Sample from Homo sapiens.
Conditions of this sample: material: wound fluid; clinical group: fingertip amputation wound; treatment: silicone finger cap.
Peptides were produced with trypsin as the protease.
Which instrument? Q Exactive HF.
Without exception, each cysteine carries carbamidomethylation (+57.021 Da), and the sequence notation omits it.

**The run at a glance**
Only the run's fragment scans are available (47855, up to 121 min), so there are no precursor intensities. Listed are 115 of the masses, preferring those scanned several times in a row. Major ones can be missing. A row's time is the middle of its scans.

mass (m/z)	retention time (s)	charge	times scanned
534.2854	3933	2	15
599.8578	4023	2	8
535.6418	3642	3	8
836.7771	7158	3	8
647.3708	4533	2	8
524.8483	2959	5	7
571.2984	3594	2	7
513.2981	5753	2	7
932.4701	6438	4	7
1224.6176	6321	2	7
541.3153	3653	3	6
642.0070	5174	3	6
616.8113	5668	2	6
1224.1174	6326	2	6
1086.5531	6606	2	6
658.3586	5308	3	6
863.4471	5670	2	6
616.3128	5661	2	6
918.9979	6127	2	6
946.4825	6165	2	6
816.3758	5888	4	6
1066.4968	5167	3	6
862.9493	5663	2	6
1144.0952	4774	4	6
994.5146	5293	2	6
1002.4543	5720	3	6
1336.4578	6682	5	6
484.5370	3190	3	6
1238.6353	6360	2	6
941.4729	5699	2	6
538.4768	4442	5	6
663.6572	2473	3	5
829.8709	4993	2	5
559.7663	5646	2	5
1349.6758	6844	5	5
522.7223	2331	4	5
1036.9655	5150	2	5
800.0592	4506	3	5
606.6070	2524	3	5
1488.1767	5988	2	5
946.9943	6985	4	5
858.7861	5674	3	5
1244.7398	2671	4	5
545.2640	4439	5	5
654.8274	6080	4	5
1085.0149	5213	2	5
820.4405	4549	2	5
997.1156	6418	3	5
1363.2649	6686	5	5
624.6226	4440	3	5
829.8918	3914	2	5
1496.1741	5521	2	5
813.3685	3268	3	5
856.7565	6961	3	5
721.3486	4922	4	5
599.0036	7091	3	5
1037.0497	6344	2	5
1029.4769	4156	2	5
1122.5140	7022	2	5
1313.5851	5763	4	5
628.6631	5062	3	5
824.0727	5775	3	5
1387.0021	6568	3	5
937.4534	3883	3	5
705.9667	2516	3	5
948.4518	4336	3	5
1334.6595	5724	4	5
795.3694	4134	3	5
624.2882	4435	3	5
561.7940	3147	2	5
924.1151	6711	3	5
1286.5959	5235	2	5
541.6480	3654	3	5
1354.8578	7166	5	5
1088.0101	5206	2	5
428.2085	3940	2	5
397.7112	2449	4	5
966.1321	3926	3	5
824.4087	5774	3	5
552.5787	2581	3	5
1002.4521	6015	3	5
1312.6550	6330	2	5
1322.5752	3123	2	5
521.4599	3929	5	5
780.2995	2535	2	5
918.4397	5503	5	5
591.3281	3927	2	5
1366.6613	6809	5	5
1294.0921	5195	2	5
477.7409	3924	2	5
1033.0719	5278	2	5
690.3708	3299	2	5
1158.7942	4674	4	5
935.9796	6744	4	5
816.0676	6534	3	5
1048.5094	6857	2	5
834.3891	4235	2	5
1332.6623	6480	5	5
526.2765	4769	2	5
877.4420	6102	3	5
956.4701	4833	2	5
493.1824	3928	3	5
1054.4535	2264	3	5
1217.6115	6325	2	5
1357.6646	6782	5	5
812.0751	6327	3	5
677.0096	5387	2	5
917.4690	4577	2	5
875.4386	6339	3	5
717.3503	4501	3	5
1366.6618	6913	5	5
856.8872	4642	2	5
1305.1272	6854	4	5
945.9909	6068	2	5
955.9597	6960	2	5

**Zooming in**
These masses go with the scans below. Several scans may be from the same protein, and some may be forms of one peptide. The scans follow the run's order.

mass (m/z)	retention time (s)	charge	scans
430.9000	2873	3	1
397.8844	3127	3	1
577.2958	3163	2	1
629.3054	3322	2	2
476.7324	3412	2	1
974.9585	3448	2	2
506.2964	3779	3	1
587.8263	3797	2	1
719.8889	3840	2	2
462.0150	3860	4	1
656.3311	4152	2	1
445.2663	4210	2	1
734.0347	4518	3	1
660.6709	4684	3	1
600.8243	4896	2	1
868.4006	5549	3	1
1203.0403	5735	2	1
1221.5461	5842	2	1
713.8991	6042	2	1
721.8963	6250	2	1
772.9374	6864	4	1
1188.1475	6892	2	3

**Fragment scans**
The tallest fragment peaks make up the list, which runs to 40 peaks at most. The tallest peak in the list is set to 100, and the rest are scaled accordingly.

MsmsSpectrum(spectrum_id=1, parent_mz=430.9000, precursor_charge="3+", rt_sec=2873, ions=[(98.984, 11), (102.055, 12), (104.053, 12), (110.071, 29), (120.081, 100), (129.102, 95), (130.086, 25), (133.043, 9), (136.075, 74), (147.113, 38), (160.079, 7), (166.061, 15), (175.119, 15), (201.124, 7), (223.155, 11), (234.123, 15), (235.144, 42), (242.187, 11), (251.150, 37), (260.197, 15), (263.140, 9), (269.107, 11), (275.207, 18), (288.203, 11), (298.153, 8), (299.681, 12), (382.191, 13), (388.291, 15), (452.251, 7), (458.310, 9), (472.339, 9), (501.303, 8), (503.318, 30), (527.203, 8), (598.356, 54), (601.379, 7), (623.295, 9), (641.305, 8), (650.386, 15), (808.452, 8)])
Peaks accounted for:
  147.113 y1 +K
  275.207 y2 +K
  388.291 y3 +L
  503.318 y4 +D
  650.386 y5 +F
  808.452 y7 +GT
  251.150 b2 +LH
  382.191 b3 +M
  641.305 b6 +TGT
  129.102 y1-H2O
  130.086 y1-NH3
  623.295 b6-H2O
  223.155 a2
  242.187 internal LK
  269.107 internal HM
  104.053 Imm-M
  110.071 Imm-H
  120.081 Imm-F
Rank 1: LHMTGTFDLKK
P(correct): 99%
Could also be: none

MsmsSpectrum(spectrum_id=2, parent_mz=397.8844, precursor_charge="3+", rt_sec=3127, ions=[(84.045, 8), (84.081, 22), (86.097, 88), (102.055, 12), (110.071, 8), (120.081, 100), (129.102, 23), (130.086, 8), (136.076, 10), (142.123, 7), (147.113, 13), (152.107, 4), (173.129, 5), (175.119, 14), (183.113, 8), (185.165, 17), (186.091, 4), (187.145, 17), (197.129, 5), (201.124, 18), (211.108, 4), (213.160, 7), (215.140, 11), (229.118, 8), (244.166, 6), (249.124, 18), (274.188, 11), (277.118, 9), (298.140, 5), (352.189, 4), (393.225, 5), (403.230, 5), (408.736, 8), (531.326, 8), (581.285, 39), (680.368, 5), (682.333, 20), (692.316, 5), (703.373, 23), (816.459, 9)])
Peaks accounted for:
  175.119 y1 +R
  352.189 y6++
  816.459 y7 +L
  408.736 y7++
  229.118 b2 +DL
  703.373 b6
  211.108 b2-H2O
  201.124 a2
  84.081 Imm-K-NH3
  86.097 Imm-L/I
  120.081 Imm-F
Rank 1: DLFLDVDKAR
P(correct): 99%
Could also be: none

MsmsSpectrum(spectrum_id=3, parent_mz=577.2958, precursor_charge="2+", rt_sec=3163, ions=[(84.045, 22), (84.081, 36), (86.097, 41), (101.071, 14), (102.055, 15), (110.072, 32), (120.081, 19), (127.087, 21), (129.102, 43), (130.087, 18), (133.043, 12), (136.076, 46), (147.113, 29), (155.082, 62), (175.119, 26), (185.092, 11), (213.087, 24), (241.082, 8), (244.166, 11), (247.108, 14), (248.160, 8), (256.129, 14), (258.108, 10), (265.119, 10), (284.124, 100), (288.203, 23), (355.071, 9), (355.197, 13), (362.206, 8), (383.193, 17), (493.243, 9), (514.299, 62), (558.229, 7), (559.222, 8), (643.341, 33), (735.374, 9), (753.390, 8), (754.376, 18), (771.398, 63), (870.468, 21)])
Peaks accounted for:
  175.119 y1 +R
  288.203 y2 +L
  514.299 y4 +PE
  643.341 y5 +E
  771.398 y6 +Q
  870.468 y7 +V
  155.082 b2 +(+26.02)-AG
  284.124 b3 +E
  383.193 b4 +V
  753.390 y6-H2O
  754.376 y6-NH3
  493.243 b5-H2O
  127.087 a2
  256.129 a3
  355.197 a4
  258.108 internal QE
  84.045 Imm-E-H2O
  86.097 Imm-L/I
  101.071 Imm-Q
  102.055 Imm-E
Rank 1: (+26.02)-AGEVQEPELR
P(correct): 85%
Could also be: anything else - 15%

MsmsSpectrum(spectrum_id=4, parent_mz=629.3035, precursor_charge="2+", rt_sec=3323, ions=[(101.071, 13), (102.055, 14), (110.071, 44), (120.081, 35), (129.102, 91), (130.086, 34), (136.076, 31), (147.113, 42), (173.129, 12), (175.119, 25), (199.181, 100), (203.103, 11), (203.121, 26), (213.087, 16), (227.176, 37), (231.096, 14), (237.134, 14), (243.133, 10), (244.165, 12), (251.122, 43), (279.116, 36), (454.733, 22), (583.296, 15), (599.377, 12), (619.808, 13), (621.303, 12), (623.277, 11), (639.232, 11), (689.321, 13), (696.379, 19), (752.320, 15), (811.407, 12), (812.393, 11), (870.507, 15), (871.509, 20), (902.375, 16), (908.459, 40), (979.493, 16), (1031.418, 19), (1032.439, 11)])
Peaks accounted for:
  175.119 y1 +R
  583.296 y5
  696.379 y6 +I
  811.407 y7 +D
  908.459 y8 +P
  454.733 y8++
  979.493 y9 +A
  279.116 b2 +FM
  251.122 a2
  102.055 Imm-E
  110.071 Imm-H
  120.081 Imm-F
Rank 1: FMAPDIEAAHR
P(correct): 99%
Could also be: none

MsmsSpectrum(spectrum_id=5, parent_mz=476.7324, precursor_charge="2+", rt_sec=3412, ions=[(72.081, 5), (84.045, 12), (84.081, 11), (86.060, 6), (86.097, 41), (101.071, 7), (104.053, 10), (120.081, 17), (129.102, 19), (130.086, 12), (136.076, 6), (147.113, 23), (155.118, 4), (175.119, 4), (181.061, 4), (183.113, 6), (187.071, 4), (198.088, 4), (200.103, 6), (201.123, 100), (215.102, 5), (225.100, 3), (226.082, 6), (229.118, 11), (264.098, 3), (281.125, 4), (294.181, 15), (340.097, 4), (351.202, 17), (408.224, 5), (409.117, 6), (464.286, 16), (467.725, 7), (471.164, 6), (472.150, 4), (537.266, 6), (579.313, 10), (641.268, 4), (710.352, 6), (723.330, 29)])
Peaks accounted for:
  147.113 y1 +K
  294.181 y2 +F
  351.202 y3 +G
  464.286 y4 +L
  579.313 y5 +D
  710.352 y6 +M
  129.102 y1-H2O
  130.086 y1-NH3
  225.100 b2-H2O
  226.082 b2-NH3
  471.164 b4-H2O
  472.150 b4-NH3
  641.268 b6-H2O
  101.071 a1
  467.725 prec-H2O++
  201.123 internal DL-CO
  229.118 internal DL
  84.045 Imm-Q-NH3
  84.081 Imm-K-NH3
  86.097 Imm-L/I
  104.053 Imm-M
  120.081 Imm-F
Rank 1: QNMDLGFK
P(correct): 99%
Could also be: none

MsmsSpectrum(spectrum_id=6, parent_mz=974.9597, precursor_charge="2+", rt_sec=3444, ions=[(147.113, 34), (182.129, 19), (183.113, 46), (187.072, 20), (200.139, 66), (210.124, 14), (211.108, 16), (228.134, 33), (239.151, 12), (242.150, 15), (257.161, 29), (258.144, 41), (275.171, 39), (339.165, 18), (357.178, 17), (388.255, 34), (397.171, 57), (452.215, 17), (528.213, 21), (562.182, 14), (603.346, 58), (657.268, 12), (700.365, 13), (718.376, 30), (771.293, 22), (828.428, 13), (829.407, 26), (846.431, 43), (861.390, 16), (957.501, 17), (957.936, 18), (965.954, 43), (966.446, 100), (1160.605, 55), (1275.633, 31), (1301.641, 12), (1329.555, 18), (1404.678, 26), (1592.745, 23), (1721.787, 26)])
Peaks accounted for:
  147.113 y1 +K
  275.171 y2 +Q
  388.255 y3 +L
  603.346 y5 +SQ
  718.376 y6 +D
  846.431 y7 +Q
  1160.605 y9 +WK
  1275.633 y10 +D
  1404.678 y11 +E
  1592.745 y13 +GM
  1721.787 y14 +E
  861.390 y14++
  228.134 b2 +QV
  357.178 b3 +E
  257.161 y2-H2O
  258.144 y2-NH3
  700.365 y6-H2O
  828.428 y7-H2O
  829.407 y7-NH3
  957.501 y8-NH3
  210.124 b2-H2O
  211.108 b2-NH3
  339.165 b3-H2O
  397.171 b4-NH3
  528.213 b5-NH3
  771.293 b7-H2O
  200.139 a2
  965.954 prec-H2O++
  966.446 prec-NH3++
  187.072 internal EG
  242.150 internal QL
Rank 1: QVEGMEDWKQDSQLQK
P(correct): 99%
Could also be: none

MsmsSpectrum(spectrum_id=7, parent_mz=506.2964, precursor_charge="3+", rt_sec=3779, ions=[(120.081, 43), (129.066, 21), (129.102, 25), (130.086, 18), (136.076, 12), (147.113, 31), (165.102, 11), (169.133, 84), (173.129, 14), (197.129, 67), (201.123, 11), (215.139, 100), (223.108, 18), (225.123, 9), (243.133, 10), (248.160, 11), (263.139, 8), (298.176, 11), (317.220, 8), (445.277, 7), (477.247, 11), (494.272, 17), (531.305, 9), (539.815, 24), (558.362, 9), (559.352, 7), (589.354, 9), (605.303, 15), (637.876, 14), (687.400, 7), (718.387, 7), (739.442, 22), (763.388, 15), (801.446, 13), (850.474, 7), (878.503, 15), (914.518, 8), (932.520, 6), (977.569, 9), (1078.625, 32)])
Peaks accounted for:
  147.113 y1 +K
  248.160 y2 +T
  559.352 y5 +PTL
  878.503 y7 +YR
  977.569 y8 +V
  1078.625 y9 +T
  539.815 y9++
  589.354 y10++ +V
  637.876 y11++ +P
  243.133 b2 +EI
  129.102 y1-H2O
  130.086 y1-NH3
  531.305 y9-NH3++
  225.123 b2-H2O
  215.139 a2
  169.133 internal PV-CO
  173.129 internal VT-CO
  197.129 internal PV
  201.123 internal VT
  263.139 internal VY
  298.176 internal PVT
  136.076 Imm-Y
Rank 1: EIPVTVYRPTLTK
P(correct): 99%
Could also be: none

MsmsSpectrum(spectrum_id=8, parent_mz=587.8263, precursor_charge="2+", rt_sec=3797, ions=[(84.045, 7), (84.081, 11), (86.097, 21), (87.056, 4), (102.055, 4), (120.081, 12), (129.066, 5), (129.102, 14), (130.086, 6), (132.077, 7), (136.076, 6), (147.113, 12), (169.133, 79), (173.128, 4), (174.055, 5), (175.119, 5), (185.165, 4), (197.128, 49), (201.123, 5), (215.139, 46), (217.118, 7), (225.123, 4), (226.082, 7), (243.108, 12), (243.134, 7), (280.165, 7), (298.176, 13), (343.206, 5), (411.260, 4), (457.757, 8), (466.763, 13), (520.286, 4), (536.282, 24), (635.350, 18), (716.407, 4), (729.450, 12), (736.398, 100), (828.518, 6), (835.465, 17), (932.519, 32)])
Against scan 7, this peptide measures about 342.23 Da lighter. Recurring here: that scan's b2. Shifted by that mass, divided by the ion's charge: scan 7's y5 to 217.118 (y2 here), y7 to 536.282 (y4 here), y8 to 635.350 (y5 here), y9 to 736.398 (y6 here), y11++ to 466.763 (y8++ here).
Peaks accounted for:
  217.118 y2 +PT
  536.282 y4 +YR
  635.350 y5 +V
  736.398 y6 +T
  835.465 y7 +V
  932.519 y8 +P
  466.763 y8++
  243.134 b2 +EI
  457.757 y8-H2O++
  225.123 b2-H2O
  102.055 a1
  215.139 a2
  169.133 internal PV-CO
  173.128 internal VT-CO
  197.128 internal PV
  201.123 internal VT
  280.165 internal PVT-H2O
  298.176 internal PVT
  411.260 internal IPVT
  520.286 internal TVYR
  716.407 internal PVTVYR
  84.045 Imm-E-H2O
  86.097 Imm-L/I
  136.076 Imm-Y
Rank 1: EIPVTVYRPT
P(correct): 99%
Could also be: none

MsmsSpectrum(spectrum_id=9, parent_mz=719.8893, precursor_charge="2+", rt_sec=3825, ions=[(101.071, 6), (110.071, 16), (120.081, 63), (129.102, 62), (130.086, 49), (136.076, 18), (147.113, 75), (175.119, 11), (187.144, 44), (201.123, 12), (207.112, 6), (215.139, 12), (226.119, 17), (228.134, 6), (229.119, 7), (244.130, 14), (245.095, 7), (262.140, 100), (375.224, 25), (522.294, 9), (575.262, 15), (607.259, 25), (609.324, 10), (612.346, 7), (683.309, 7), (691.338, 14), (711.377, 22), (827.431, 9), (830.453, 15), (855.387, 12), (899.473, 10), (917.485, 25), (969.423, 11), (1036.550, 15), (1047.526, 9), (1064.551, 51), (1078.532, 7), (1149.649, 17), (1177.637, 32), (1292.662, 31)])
Peaks accounted for:
  147.113 y1 +K
  262.140 y2 +D
  375.224 y3 +I
  522.294 y4 +F
  609.324 y5 +S
  827.431 y7 +FA
  612.346 b5
  830.453 b7 +FA
  917.485 b8 +S
  1064.551 b9 +F
  1177.637 b10 +I
  1292.662 b11 +D
  129.102 y1-H2O
  130.086 y1-NH3
  244.130 y2-H2O
  899.473 b8-H2O
  1047.526 b9-NH3
  1036.550 a9
  1149.649 a10
  711.377 prec-NH3++
  201.123 internal ID-CO
  228.134 internal LN
  229.119 internal ID
  120.081 Imm-F
Rank 1: (+43.01)-VLNNKFASFIDK
P(correct): 85%
Could also be: anything else - 15%

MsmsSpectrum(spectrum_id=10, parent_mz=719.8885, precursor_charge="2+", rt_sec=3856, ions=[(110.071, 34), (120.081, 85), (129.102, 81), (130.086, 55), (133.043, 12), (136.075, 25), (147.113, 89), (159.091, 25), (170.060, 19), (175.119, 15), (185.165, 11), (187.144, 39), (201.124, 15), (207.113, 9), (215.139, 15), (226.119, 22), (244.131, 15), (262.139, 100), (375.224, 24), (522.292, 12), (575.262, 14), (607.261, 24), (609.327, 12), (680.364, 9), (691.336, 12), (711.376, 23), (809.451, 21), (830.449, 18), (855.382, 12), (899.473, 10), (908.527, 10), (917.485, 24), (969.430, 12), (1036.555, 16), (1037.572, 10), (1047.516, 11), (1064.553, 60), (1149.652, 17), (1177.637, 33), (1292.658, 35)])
The same precursor as scan 9. The peaks in common include that scan's b9, b10, b11, y1, y2, y3, y4 and y5.
Peaks accounted for:
  147.113 y1 +K
  262.139 y2 +D
  375.224 y3 +I
  522.292 y4 +F
  609.327 y5 +S
  680.364 y6 +A
  830.449 b7
  917.485 b8 +S
  1064.553 b9 +F
  1177.637 b10 +I
  1292.658 b11 +D
  129.102 y1-H2O
  130.086 y1-NH3
  244.131 y2-H2O
  899.473 b8-H2O
  1047.516 b9-NH3
  1036.555 a9
  711.376 prec-NH3++
  120.081 Imm-F
Rank 1: (+43.01)-VLNNKFASFIDK
P(correct): 85%
Could also be: anything else - 15%

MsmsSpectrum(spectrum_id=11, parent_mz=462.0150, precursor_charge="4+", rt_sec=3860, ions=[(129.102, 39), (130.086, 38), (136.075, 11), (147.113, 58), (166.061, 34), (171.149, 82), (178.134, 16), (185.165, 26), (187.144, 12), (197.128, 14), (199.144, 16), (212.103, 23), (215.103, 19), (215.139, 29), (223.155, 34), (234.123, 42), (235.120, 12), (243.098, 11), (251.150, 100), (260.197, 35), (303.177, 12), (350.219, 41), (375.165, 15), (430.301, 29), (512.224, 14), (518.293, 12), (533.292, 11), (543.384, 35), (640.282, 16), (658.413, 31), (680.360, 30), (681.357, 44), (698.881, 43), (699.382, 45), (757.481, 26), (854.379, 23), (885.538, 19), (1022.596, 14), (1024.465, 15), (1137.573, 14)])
Peaks accounted for:
  147.113 y1 +K
  260.197 y2 +I
  187.144 y3++ +L
  430.301 y4 +G
  543.384 y5 +I
  658.413 y6 +D
  757.481 y7 +V
  885.538 y8 +Q
  1022.596 y9 +H
  698.881 y12++ +PNY
  199.144 b2 +VV
  129.102 y1-H2O
  130.086 y1-NH3
  171.149 a2
  212.103 internal PN
  215.103 internal VD
  223.155 internal LH-CO
  235.120 internal HP
  251.150 internal LH
  350.219 internal VLH
  375.165 internal PNY
  512.224 internal HPNY
  640.282 internal PNYHQ
  136.075 Imm-Y
  699.382 y12++ isotope
Rank 1: VVLHPNYHQVDIGLIK
P(correct): 99%
Could also be: none

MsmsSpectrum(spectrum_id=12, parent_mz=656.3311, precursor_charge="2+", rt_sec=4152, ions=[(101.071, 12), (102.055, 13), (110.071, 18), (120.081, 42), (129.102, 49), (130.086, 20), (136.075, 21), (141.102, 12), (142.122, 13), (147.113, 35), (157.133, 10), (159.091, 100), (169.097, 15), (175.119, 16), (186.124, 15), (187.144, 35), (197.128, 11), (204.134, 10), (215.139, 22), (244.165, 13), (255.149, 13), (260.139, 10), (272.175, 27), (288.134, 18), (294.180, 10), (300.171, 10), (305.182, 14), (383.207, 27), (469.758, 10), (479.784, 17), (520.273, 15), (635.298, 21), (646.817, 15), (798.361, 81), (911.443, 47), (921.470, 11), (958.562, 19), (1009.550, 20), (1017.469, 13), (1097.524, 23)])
Peaks accounted for:
  147.113 y1 +K
  204.134 y2 +G
  305.182 y3 +T
  520.273 y5 +NT
  635.298 y6 +D
  798.361 y7 +Y
  911.443 y8 +L
  1097.524 y9 +W
  215.139 b2 +IT
  129.102 y1-H2O
  130.086 y1-NH3
  186.124 y2-H2O
  197.128 b2-H2O
  383.207 b3-H2O
  187.144 a2
  260.139 internal TW-CO
  272.175 internal WL-CO
  288.134 internal TW
  300.171 internal WL
  136.075 Imm-Y
  159.091 Imm-W
Rank 1: ITWLYDNTTGK
P(correct): 99%
Could also be: none

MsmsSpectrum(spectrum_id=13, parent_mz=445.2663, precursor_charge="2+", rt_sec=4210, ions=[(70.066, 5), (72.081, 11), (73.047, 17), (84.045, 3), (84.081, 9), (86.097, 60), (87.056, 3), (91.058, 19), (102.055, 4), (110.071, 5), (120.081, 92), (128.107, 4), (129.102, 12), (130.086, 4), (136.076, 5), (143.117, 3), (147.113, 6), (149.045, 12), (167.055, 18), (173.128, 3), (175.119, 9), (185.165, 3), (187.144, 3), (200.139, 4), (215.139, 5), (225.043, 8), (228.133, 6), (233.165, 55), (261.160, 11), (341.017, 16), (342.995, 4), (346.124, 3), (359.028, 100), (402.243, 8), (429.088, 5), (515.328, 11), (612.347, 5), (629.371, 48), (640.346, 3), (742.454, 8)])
Peaks accounted for:
  175.119 y1 +R
  402.243 y3 +NL
  515.328 y4 +L
  629.371 y5 +N
  742.454 y6 +L
  261.160 b2 +FL
  612.347 y5-NH3
  233.165 a2
  200.139 internal LN-CO
  228.133 internal LN
  86.097 Imm-L/I
  87.056 Imm-N
  120.081 Imm-F
Rank 1: FLNLNLR
P(correct): 99%
Could also be: none

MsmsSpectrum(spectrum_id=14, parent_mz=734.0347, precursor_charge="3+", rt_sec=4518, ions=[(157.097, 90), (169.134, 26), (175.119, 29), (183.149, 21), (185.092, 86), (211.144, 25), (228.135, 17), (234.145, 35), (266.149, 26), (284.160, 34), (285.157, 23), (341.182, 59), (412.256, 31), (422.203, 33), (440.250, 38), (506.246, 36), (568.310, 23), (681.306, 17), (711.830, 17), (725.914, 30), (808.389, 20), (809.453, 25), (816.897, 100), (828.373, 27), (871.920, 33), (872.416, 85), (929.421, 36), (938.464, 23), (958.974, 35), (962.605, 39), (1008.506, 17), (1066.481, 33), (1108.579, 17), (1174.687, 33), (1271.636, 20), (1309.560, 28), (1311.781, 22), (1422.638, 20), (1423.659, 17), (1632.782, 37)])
Peaks accounted for:
  234.145 y2 +SK
  422.203 y4 +GM
  681.306 y6 +CV
  828.373 y7 +F
  929.421 y8 +T
  1066.481 y9 +H
  1309.560 y11 +NE
  1422.638 y12 +L
  711.830 y12++
  1632.782 y14 +PI
  816.897 y14++
  958.974 y17++ +GVQ
  1008.506 y18++ +V
  185.092 b2 +SP
  284.160 b3 +V
  341.182 b4 +G
  440.250 b5 +V
  568.310 b6 +Q
  808.389 y14-NH3++
  871.920 y15-H2O++
  872.416 y15-NH3++
  266.149 b3-H2O
  157.097 a2
  412.256 a5
  183.149 internal PI-CO
  211.144 internal PI
  228.135 internal VQ
  285.157 internal GVQ
Rank 1: SPVGVQPILNEHTFCVGMSK
P(correct): 99%
Could also be: none

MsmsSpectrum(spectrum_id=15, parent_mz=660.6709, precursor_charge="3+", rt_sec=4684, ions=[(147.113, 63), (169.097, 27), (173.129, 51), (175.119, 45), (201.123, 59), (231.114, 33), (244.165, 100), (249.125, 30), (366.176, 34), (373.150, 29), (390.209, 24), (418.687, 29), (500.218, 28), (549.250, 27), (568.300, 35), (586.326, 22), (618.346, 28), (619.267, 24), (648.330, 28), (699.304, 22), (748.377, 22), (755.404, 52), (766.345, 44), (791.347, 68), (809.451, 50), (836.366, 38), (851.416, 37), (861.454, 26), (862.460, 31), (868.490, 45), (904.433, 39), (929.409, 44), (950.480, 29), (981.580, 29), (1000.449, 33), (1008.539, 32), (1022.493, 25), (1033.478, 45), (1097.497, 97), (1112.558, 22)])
Peaks accounted for:
  147.113 y1 +K
  618.346 y5
  755.404 y6 +H
  868.490 y7 +I
  981.580 y8 +I
  366.176 b3 +DLH
  699.304 b6 +EGF
  836.366 b7 +H
  418.687 b7++
  500.218 b8++ +Y
  201.123 a2
Rank 1: DLHEGFHYIIHELTQK
P(correct): 99%
Could also be: none

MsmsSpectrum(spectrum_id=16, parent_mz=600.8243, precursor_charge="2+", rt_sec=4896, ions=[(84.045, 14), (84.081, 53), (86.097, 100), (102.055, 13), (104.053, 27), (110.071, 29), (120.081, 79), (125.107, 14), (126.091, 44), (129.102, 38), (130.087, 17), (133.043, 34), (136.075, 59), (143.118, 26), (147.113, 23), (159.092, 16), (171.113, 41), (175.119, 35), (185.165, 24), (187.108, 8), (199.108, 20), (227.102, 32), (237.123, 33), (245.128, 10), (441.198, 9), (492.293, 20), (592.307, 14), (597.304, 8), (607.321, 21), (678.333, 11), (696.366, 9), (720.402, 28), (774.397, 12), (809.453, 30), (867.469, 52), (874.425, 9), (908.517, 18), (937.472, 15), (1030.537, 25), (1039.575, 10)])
Peaks accounted for:
  175.119 y1 +R
  492.293 y4 +FVA
  607.321 y5 +D
  720.402 y6 +I
  867.469 y7 +F
  1030.537 y8 +Y
  171.113 b1 +(+42.01)-K
  937.472 b7-H2O
  143.118 a1
  592.307 prec-NH3++
  84.081 Imm-K-NH3
  86.097 Imm-L/I
  120.081 Imm-F
  136.075 Imm-Y
Rank 1: (+42.01)-KYFIDFVAR
P(correct): 45%
Could also be: K(+42.01)YFIDFVAR - 40%

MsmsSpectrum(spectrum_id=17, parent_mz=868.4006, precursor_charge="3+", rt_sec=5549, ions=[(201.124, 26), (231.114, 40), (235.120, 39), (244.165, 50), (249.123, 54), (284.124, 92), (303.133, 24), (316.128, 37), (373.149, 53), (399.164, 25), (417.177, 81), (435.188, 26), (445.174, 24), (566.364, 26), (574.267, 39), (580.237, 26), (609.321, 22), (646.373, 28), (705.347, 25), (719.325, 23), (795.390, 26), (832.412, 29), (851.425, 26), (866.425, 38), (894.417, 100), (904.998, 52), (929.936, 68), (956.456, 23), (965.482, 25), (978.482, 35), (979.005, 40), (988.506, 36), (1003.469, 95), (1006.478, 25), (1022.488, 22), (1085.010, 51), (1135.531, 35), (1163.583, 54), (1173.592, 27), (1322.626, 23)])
Peaks accounted for:
  646.373 y5
  988.506 y8 +NLD
  894.417 y15++
  929.936 y16++ +A
  1003.469 y17++ +F
  1085.010 y18++ +Y
  1135.531 y19++ +T
  435.188 b4
  316.128 b3-H2O
  417.177 b4-H2O
  580.237 b5-H2O
  373.149 internal AWD
Rank 1: (+42.01)-GSFTYFAPSNEAWDNLDSDIRR
P(correct): 35%
Could also be: anything else - 65%

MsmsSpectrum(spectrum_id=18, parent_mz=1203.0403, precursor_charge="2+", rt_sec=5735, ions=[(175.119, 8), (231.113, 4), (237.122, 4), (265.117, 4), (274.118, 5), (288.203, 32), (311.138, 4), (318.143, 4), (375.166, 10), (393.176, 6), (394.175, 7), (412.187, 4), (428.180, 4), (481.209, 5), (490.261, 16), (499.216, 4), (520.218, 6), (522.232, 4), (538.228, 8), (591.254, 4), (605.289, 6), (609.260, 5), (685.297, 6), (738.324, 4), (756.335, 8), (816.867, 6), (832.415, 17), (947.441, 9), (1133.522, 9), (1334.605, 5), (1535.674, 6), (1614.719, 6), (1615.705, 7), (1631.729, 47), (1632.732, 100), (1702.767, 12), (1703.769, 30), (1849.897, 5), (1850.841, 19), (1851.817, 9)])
Peaks accounted for:
  175.119 y1 +R
  288.203 y2 +I
  490.261 y4 +SD
  605.289 y5 +D
  832.415 y7 +NL
  947.441 y8 +D
  1133.522 y9 +W
  1631.729 y14
  1702.767 y15 +A
  393.176 b4
  274.118 b3-H2O
  375.166 b4-H2O
  538.228 b5-H2O
  685.297 b6-H2O
  756.335 b7-H2O
  237.122 internal TY-CO
  265.117 internal TY
  311.138 internal YF
  394.175 internal FTY-H2O
  412.187 internal FTY
  428.180 internal PSNE
  499.216 internal SFTY
Rank 1: GSFTYFAPSNEAWDNLDSDIR
P(correct): 99%
Could also be: none

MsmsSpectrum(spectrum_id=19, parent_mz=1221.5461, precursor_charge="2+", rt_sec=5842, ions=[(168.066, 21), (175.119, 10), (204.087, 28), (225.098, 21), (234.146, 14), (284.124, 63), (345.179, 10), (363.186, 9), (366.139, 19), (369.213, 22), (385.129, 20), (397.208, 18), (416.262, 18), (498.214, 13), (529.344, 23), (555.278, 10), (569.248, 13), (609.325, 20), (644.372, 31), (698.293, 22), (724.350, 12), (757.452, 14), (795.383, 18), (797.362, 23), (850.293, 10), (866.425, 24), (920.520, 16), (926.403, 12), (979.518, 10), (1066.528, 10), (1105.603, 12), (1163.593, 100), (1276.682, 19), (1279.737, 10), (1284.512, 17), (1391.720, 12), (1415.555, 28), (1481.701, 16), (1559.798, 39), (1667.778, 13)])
Peaks accounted for:
  175.119 y1 +R
  416.262 y3 +QL
  529.344 y4 +I
  644.372 y5 +D
  757.452 y6 +I
  920.520 y7 +Y
  1105.603 y9 +NA
  1481.701 y12 +CTD
  1667.778 y14 +GE
  797.362 y13-NH3++
Rank 1: SLWN(+0.98)GDTGECTDNAYIDIQLR
P(correct): 80%
Could also be: anything else - 20%

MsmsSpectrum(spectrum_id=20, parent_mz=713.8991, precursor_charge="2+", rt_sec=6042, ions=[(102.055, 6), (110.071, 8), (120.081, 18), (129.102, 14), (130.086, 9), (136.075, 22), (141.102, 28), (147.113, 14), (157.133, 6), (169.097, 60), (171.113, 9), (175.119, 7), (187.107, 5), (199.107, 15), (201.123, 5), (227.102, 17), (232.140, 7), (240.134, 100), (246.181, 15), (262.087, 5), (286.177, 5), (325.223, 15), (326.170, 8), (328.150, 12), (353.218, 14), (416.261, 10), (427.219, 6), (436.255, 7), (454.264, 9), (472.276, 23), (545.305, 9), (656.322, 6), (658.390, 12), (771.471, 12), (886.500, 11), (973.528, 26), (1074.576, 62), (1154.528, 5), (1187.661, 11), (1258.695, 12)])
Peaks accounted for:
  175.119 y1 +R
  232.140 y2 +G
  416.261 y4 +AL
  545.305 y5 +E
  658.390 y6 +L
  771.471 y7 +I
  886.500 y8 +D
  973.528 y9 +S
  1074.576 y10 +T
  1187.661 y11 +I
  1258.695 y12 +A
  169.097 b2 +(+26.02)-AA
  240.134 b3 +A
  353.218 b4 +I
  454.264 b5 +T
  656.322 b7 +SD
  436.255 b5-H2O
  141.102 a2
  325.223 a4
  171.113 internal LG
  286.177 internal AIT
  102.055 Imm-E
Rank 1: (+26.02)-AAAITSDILEALGR
P(correct): 85%
Could also be: anything else - 15%

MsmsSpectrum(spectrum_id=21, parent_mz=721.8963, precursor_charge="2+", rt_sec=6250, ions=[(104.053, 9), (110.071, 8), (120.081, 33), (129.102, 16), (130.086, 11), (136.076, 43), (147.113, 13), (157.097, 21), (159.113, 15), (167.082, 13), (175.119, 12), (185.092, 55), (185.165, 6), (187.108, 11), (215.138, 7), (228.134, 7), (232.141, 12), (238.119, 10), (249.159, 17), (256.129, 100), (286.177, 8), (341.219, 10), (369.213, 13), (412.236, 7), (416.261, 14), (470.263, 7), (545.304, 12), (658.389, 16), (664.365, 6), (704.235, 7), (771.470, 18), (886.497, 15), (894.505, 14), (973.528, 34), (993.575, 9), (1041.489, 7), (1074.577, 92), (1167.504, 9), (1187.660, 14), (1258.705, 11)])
Compared with scan 20, this peptide measures about 15.99 Da heavier. Shared peaks include that scan's y5, y6, y7, y8, y9, y10, y11 and y12. Moved by the same mass: that scan's b2 to 185.092, b3 to 256.129, b4 to 369.213, b5 to 470.263.
Peaks accounted for:
  175.119 y1 +R
  232.141 y2 +G
  416.261 y4 +AL
  545.304 y5 +E
  658.389 y6 +L
  771.470 y7 +I
  886.497 y8 +D
  973.528 y9 +S
  1074.577 y10 +T
  1187.660 y11 +I
  1258.705 y12 +A
  185.092 b2 +(+42.01)-AA
  256.129 b3 +A
  369.213 b4 +I
  470.263 b5 +T
  167.082 b2-H2O
  238.119 b3-H2O
  157.097 a2
  228.134 a3
  341.219 a4
  215.138 internal IT
  286.177 internal AIT
Rank 1: (+42.01)-AAAITSDILEALGR
P(correct): 85%
Could also be: anything else - 15%

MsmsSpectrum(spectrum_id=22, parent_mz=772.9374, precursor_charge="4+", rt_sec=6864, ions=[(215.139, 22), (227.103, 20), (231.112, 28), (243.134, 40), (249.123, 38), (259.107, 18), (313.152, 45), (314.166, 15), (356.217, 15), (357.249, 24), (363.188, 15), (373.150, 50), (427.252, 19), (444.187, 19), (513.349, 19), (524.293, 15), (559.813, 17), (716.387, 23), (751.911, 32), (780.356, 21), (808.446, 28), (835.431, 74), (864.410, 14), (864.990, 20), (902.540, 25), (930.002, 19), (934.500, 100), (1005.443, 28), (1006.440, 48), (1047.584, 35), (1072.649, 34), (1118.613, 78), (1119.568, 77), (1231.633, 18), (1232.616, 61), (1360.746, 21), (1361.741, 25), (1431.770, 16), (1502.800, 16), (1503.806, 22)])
Peaks accounted for:
  357.249 y3 +PLK
  513.349 y4 +R
  902.540 y7 +EFL
  1072.649 y9 +GI
  1431.770 y12 +ACQ
  716.387 y12++
  1502.800 y13 +A
  751.911 y13++
  808.446 y14++ +L
  835.431 b7
  934.500 b8 +V
  1047.584 b9 +L
  524.293 b9++
  1118.613 b10 +A
  559.813 b10++
  1360.746 b12 +IE
  864.990 b16++
  215.139 internal IE-CO
  243.134 internal IE
  356.217 internal IEL
  427.252 internal LAIE
  1361.741 b12 isotope
  1503.806 y13 isotope
Rank 1: VIEHVEQVLAIELLAACQGIEFLRPLK
P(correct): 99%
Could also be: none

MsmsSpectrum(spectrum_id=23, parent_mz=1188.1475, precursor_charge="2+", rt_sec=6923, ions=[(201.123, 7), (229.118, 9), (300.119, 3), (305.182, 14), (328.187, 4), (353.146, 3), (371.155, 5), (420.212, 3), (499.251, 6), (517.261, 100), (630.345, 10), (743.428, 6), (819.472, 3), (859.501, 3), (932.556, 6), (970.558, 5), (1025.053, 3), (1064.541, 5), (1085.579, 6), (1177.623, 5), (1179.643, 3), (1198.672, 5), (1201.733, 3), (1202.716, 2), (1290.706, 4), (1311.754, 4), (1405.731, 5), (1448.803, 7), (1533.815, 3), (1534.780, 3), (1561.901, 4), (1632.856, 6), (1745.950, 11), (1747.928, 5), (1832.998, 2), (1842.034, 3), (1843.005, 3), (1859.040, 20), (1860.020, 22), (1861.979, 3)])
Peaks accounted for:
  305.182 y3 +SAK
  420.212 y4 +D
  517.261 y5 +P
  630.345 y6 +I
  743.428 y7 +L
  970.558 y9 +QV
  1085.579 y10 +D
  1198.672 y11 +I
  1311.754 y12 +L
  1448.803 y13 +H
  1561.901 y14 +I
  859.501 y16++ +GV
  1832.998 y17 +N(+0.98)
  229.118 b2 +DI
  328.187 b3 +V
  1064.541 b10
  1177.623 b11 +L
  1290.706 b12 +I
  1405.731 b13 +D
  1533.815 b14 +Q
  1632.856 b15 +V
  1745.950 b16 +L
  1859.040 b17 +I
  499.251 y5-H2O
  1842.034 b17-NH3
  201.123 a2
  1179.643 prec-NH3++
  300.119 internal PDS
  371.155 internal PDSA
Rank 1: DIVTNN(+0.98)GVIHLIDQVLIPDSAK
P(correct): 95%
Could also be: none

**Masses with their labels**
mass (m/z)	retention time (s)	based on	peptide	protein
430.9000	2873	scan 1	LHMTGTFDLKK	SERPINA12
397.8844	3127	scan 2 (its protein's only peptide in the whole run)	DLFLDVDKAR	EVPLL (or a close relative) (rests on one peptide)
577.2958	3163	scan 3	(+26.02)-AGEVQEPELR	AZGP1
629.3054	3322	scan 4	FMAPDIEAAHR	HAL
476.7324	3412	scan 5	QNMDLGFK	SERPINA12
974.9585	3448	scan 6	QVEGMEDWKQDSQLQK	AZGP1
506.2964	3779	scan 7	EIPVTVYRPTLTK	a variant or close relative of POSTN
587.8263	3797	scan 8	EIPVTVYRPT	a variant or close relative of POSTN
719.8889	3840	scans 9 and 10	(+43.01)-VLNNKFASFIDK	KRT73 (or a close relative)
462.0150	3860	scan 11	VVLHPNYHQVDIGLIK	HPR
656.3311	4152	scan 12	ITWLYDNTTGK	TGM3
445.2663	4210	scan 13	FLNLNLR	ALOX12B
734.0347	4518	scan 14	SPVGVQPILNEHTFCVGMSK	HPR
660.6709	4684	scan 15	DLHEGFHYIIHELTQK	SERPINA12
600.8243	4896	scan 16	(+42.01)-KYFIDFVAR (site uncertain)	KNG1
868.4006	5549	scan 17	(+42.01)-GSFTYFAPSNEAWDNLDSDIRR (only a guess)	POSTN, if the peptide is right
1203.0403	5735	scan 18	GSFTYFAPSNEAWDNLDSDIR	POSTN
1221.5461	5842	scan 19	SLWN(+0.98)GDTGECTDNAYIDIQLR (uncertain)	KNG1, if the peptide is right
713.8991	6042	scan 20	(+26.02)-AAAITSDILEALGR	POSTN
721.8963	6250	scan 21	(+42.01)-AAAITSDILEALGR	POSTN
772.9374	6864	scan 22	VIEHVEQVLAIELLAACQGIEFLRPLK	HAL
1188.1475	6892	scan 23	DIVTNN(+0.98)GVIHLIDQVLIPDSAK	POSTN

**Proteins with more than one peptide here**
- Scans 1, 5 and 15: 3 peptides of Serpin A12 (SERPINA12, Q8IW75). These scans cover residues 51-58, 111-126 and 311-321 of its 414 residues.
- Scans 3 and 6: 2 peptides of Zinc-alpha-2-glycoprotein (AZGP1, P25311). These scans cover residues 76-91 and 242-251 of its 298 residues.
- Scans 4 and 22: 2 peptides of Histidine ammonia-lyase (HAL, P42357). These scans cover residues 545-571 and 595-605 of its 657 residues.
- Scans 7, 8, 18, 20, 21 and 23: 5 peptides of Periostin (POSTN, Q15063) or of its close relatives. Scan 17 may belong here too.
- Scans 11 and 14: 2 peptides of Haptoglobin-related protein (HPR, P00739). These scans cover residues 178-193 and 268-287 of its 348 residues.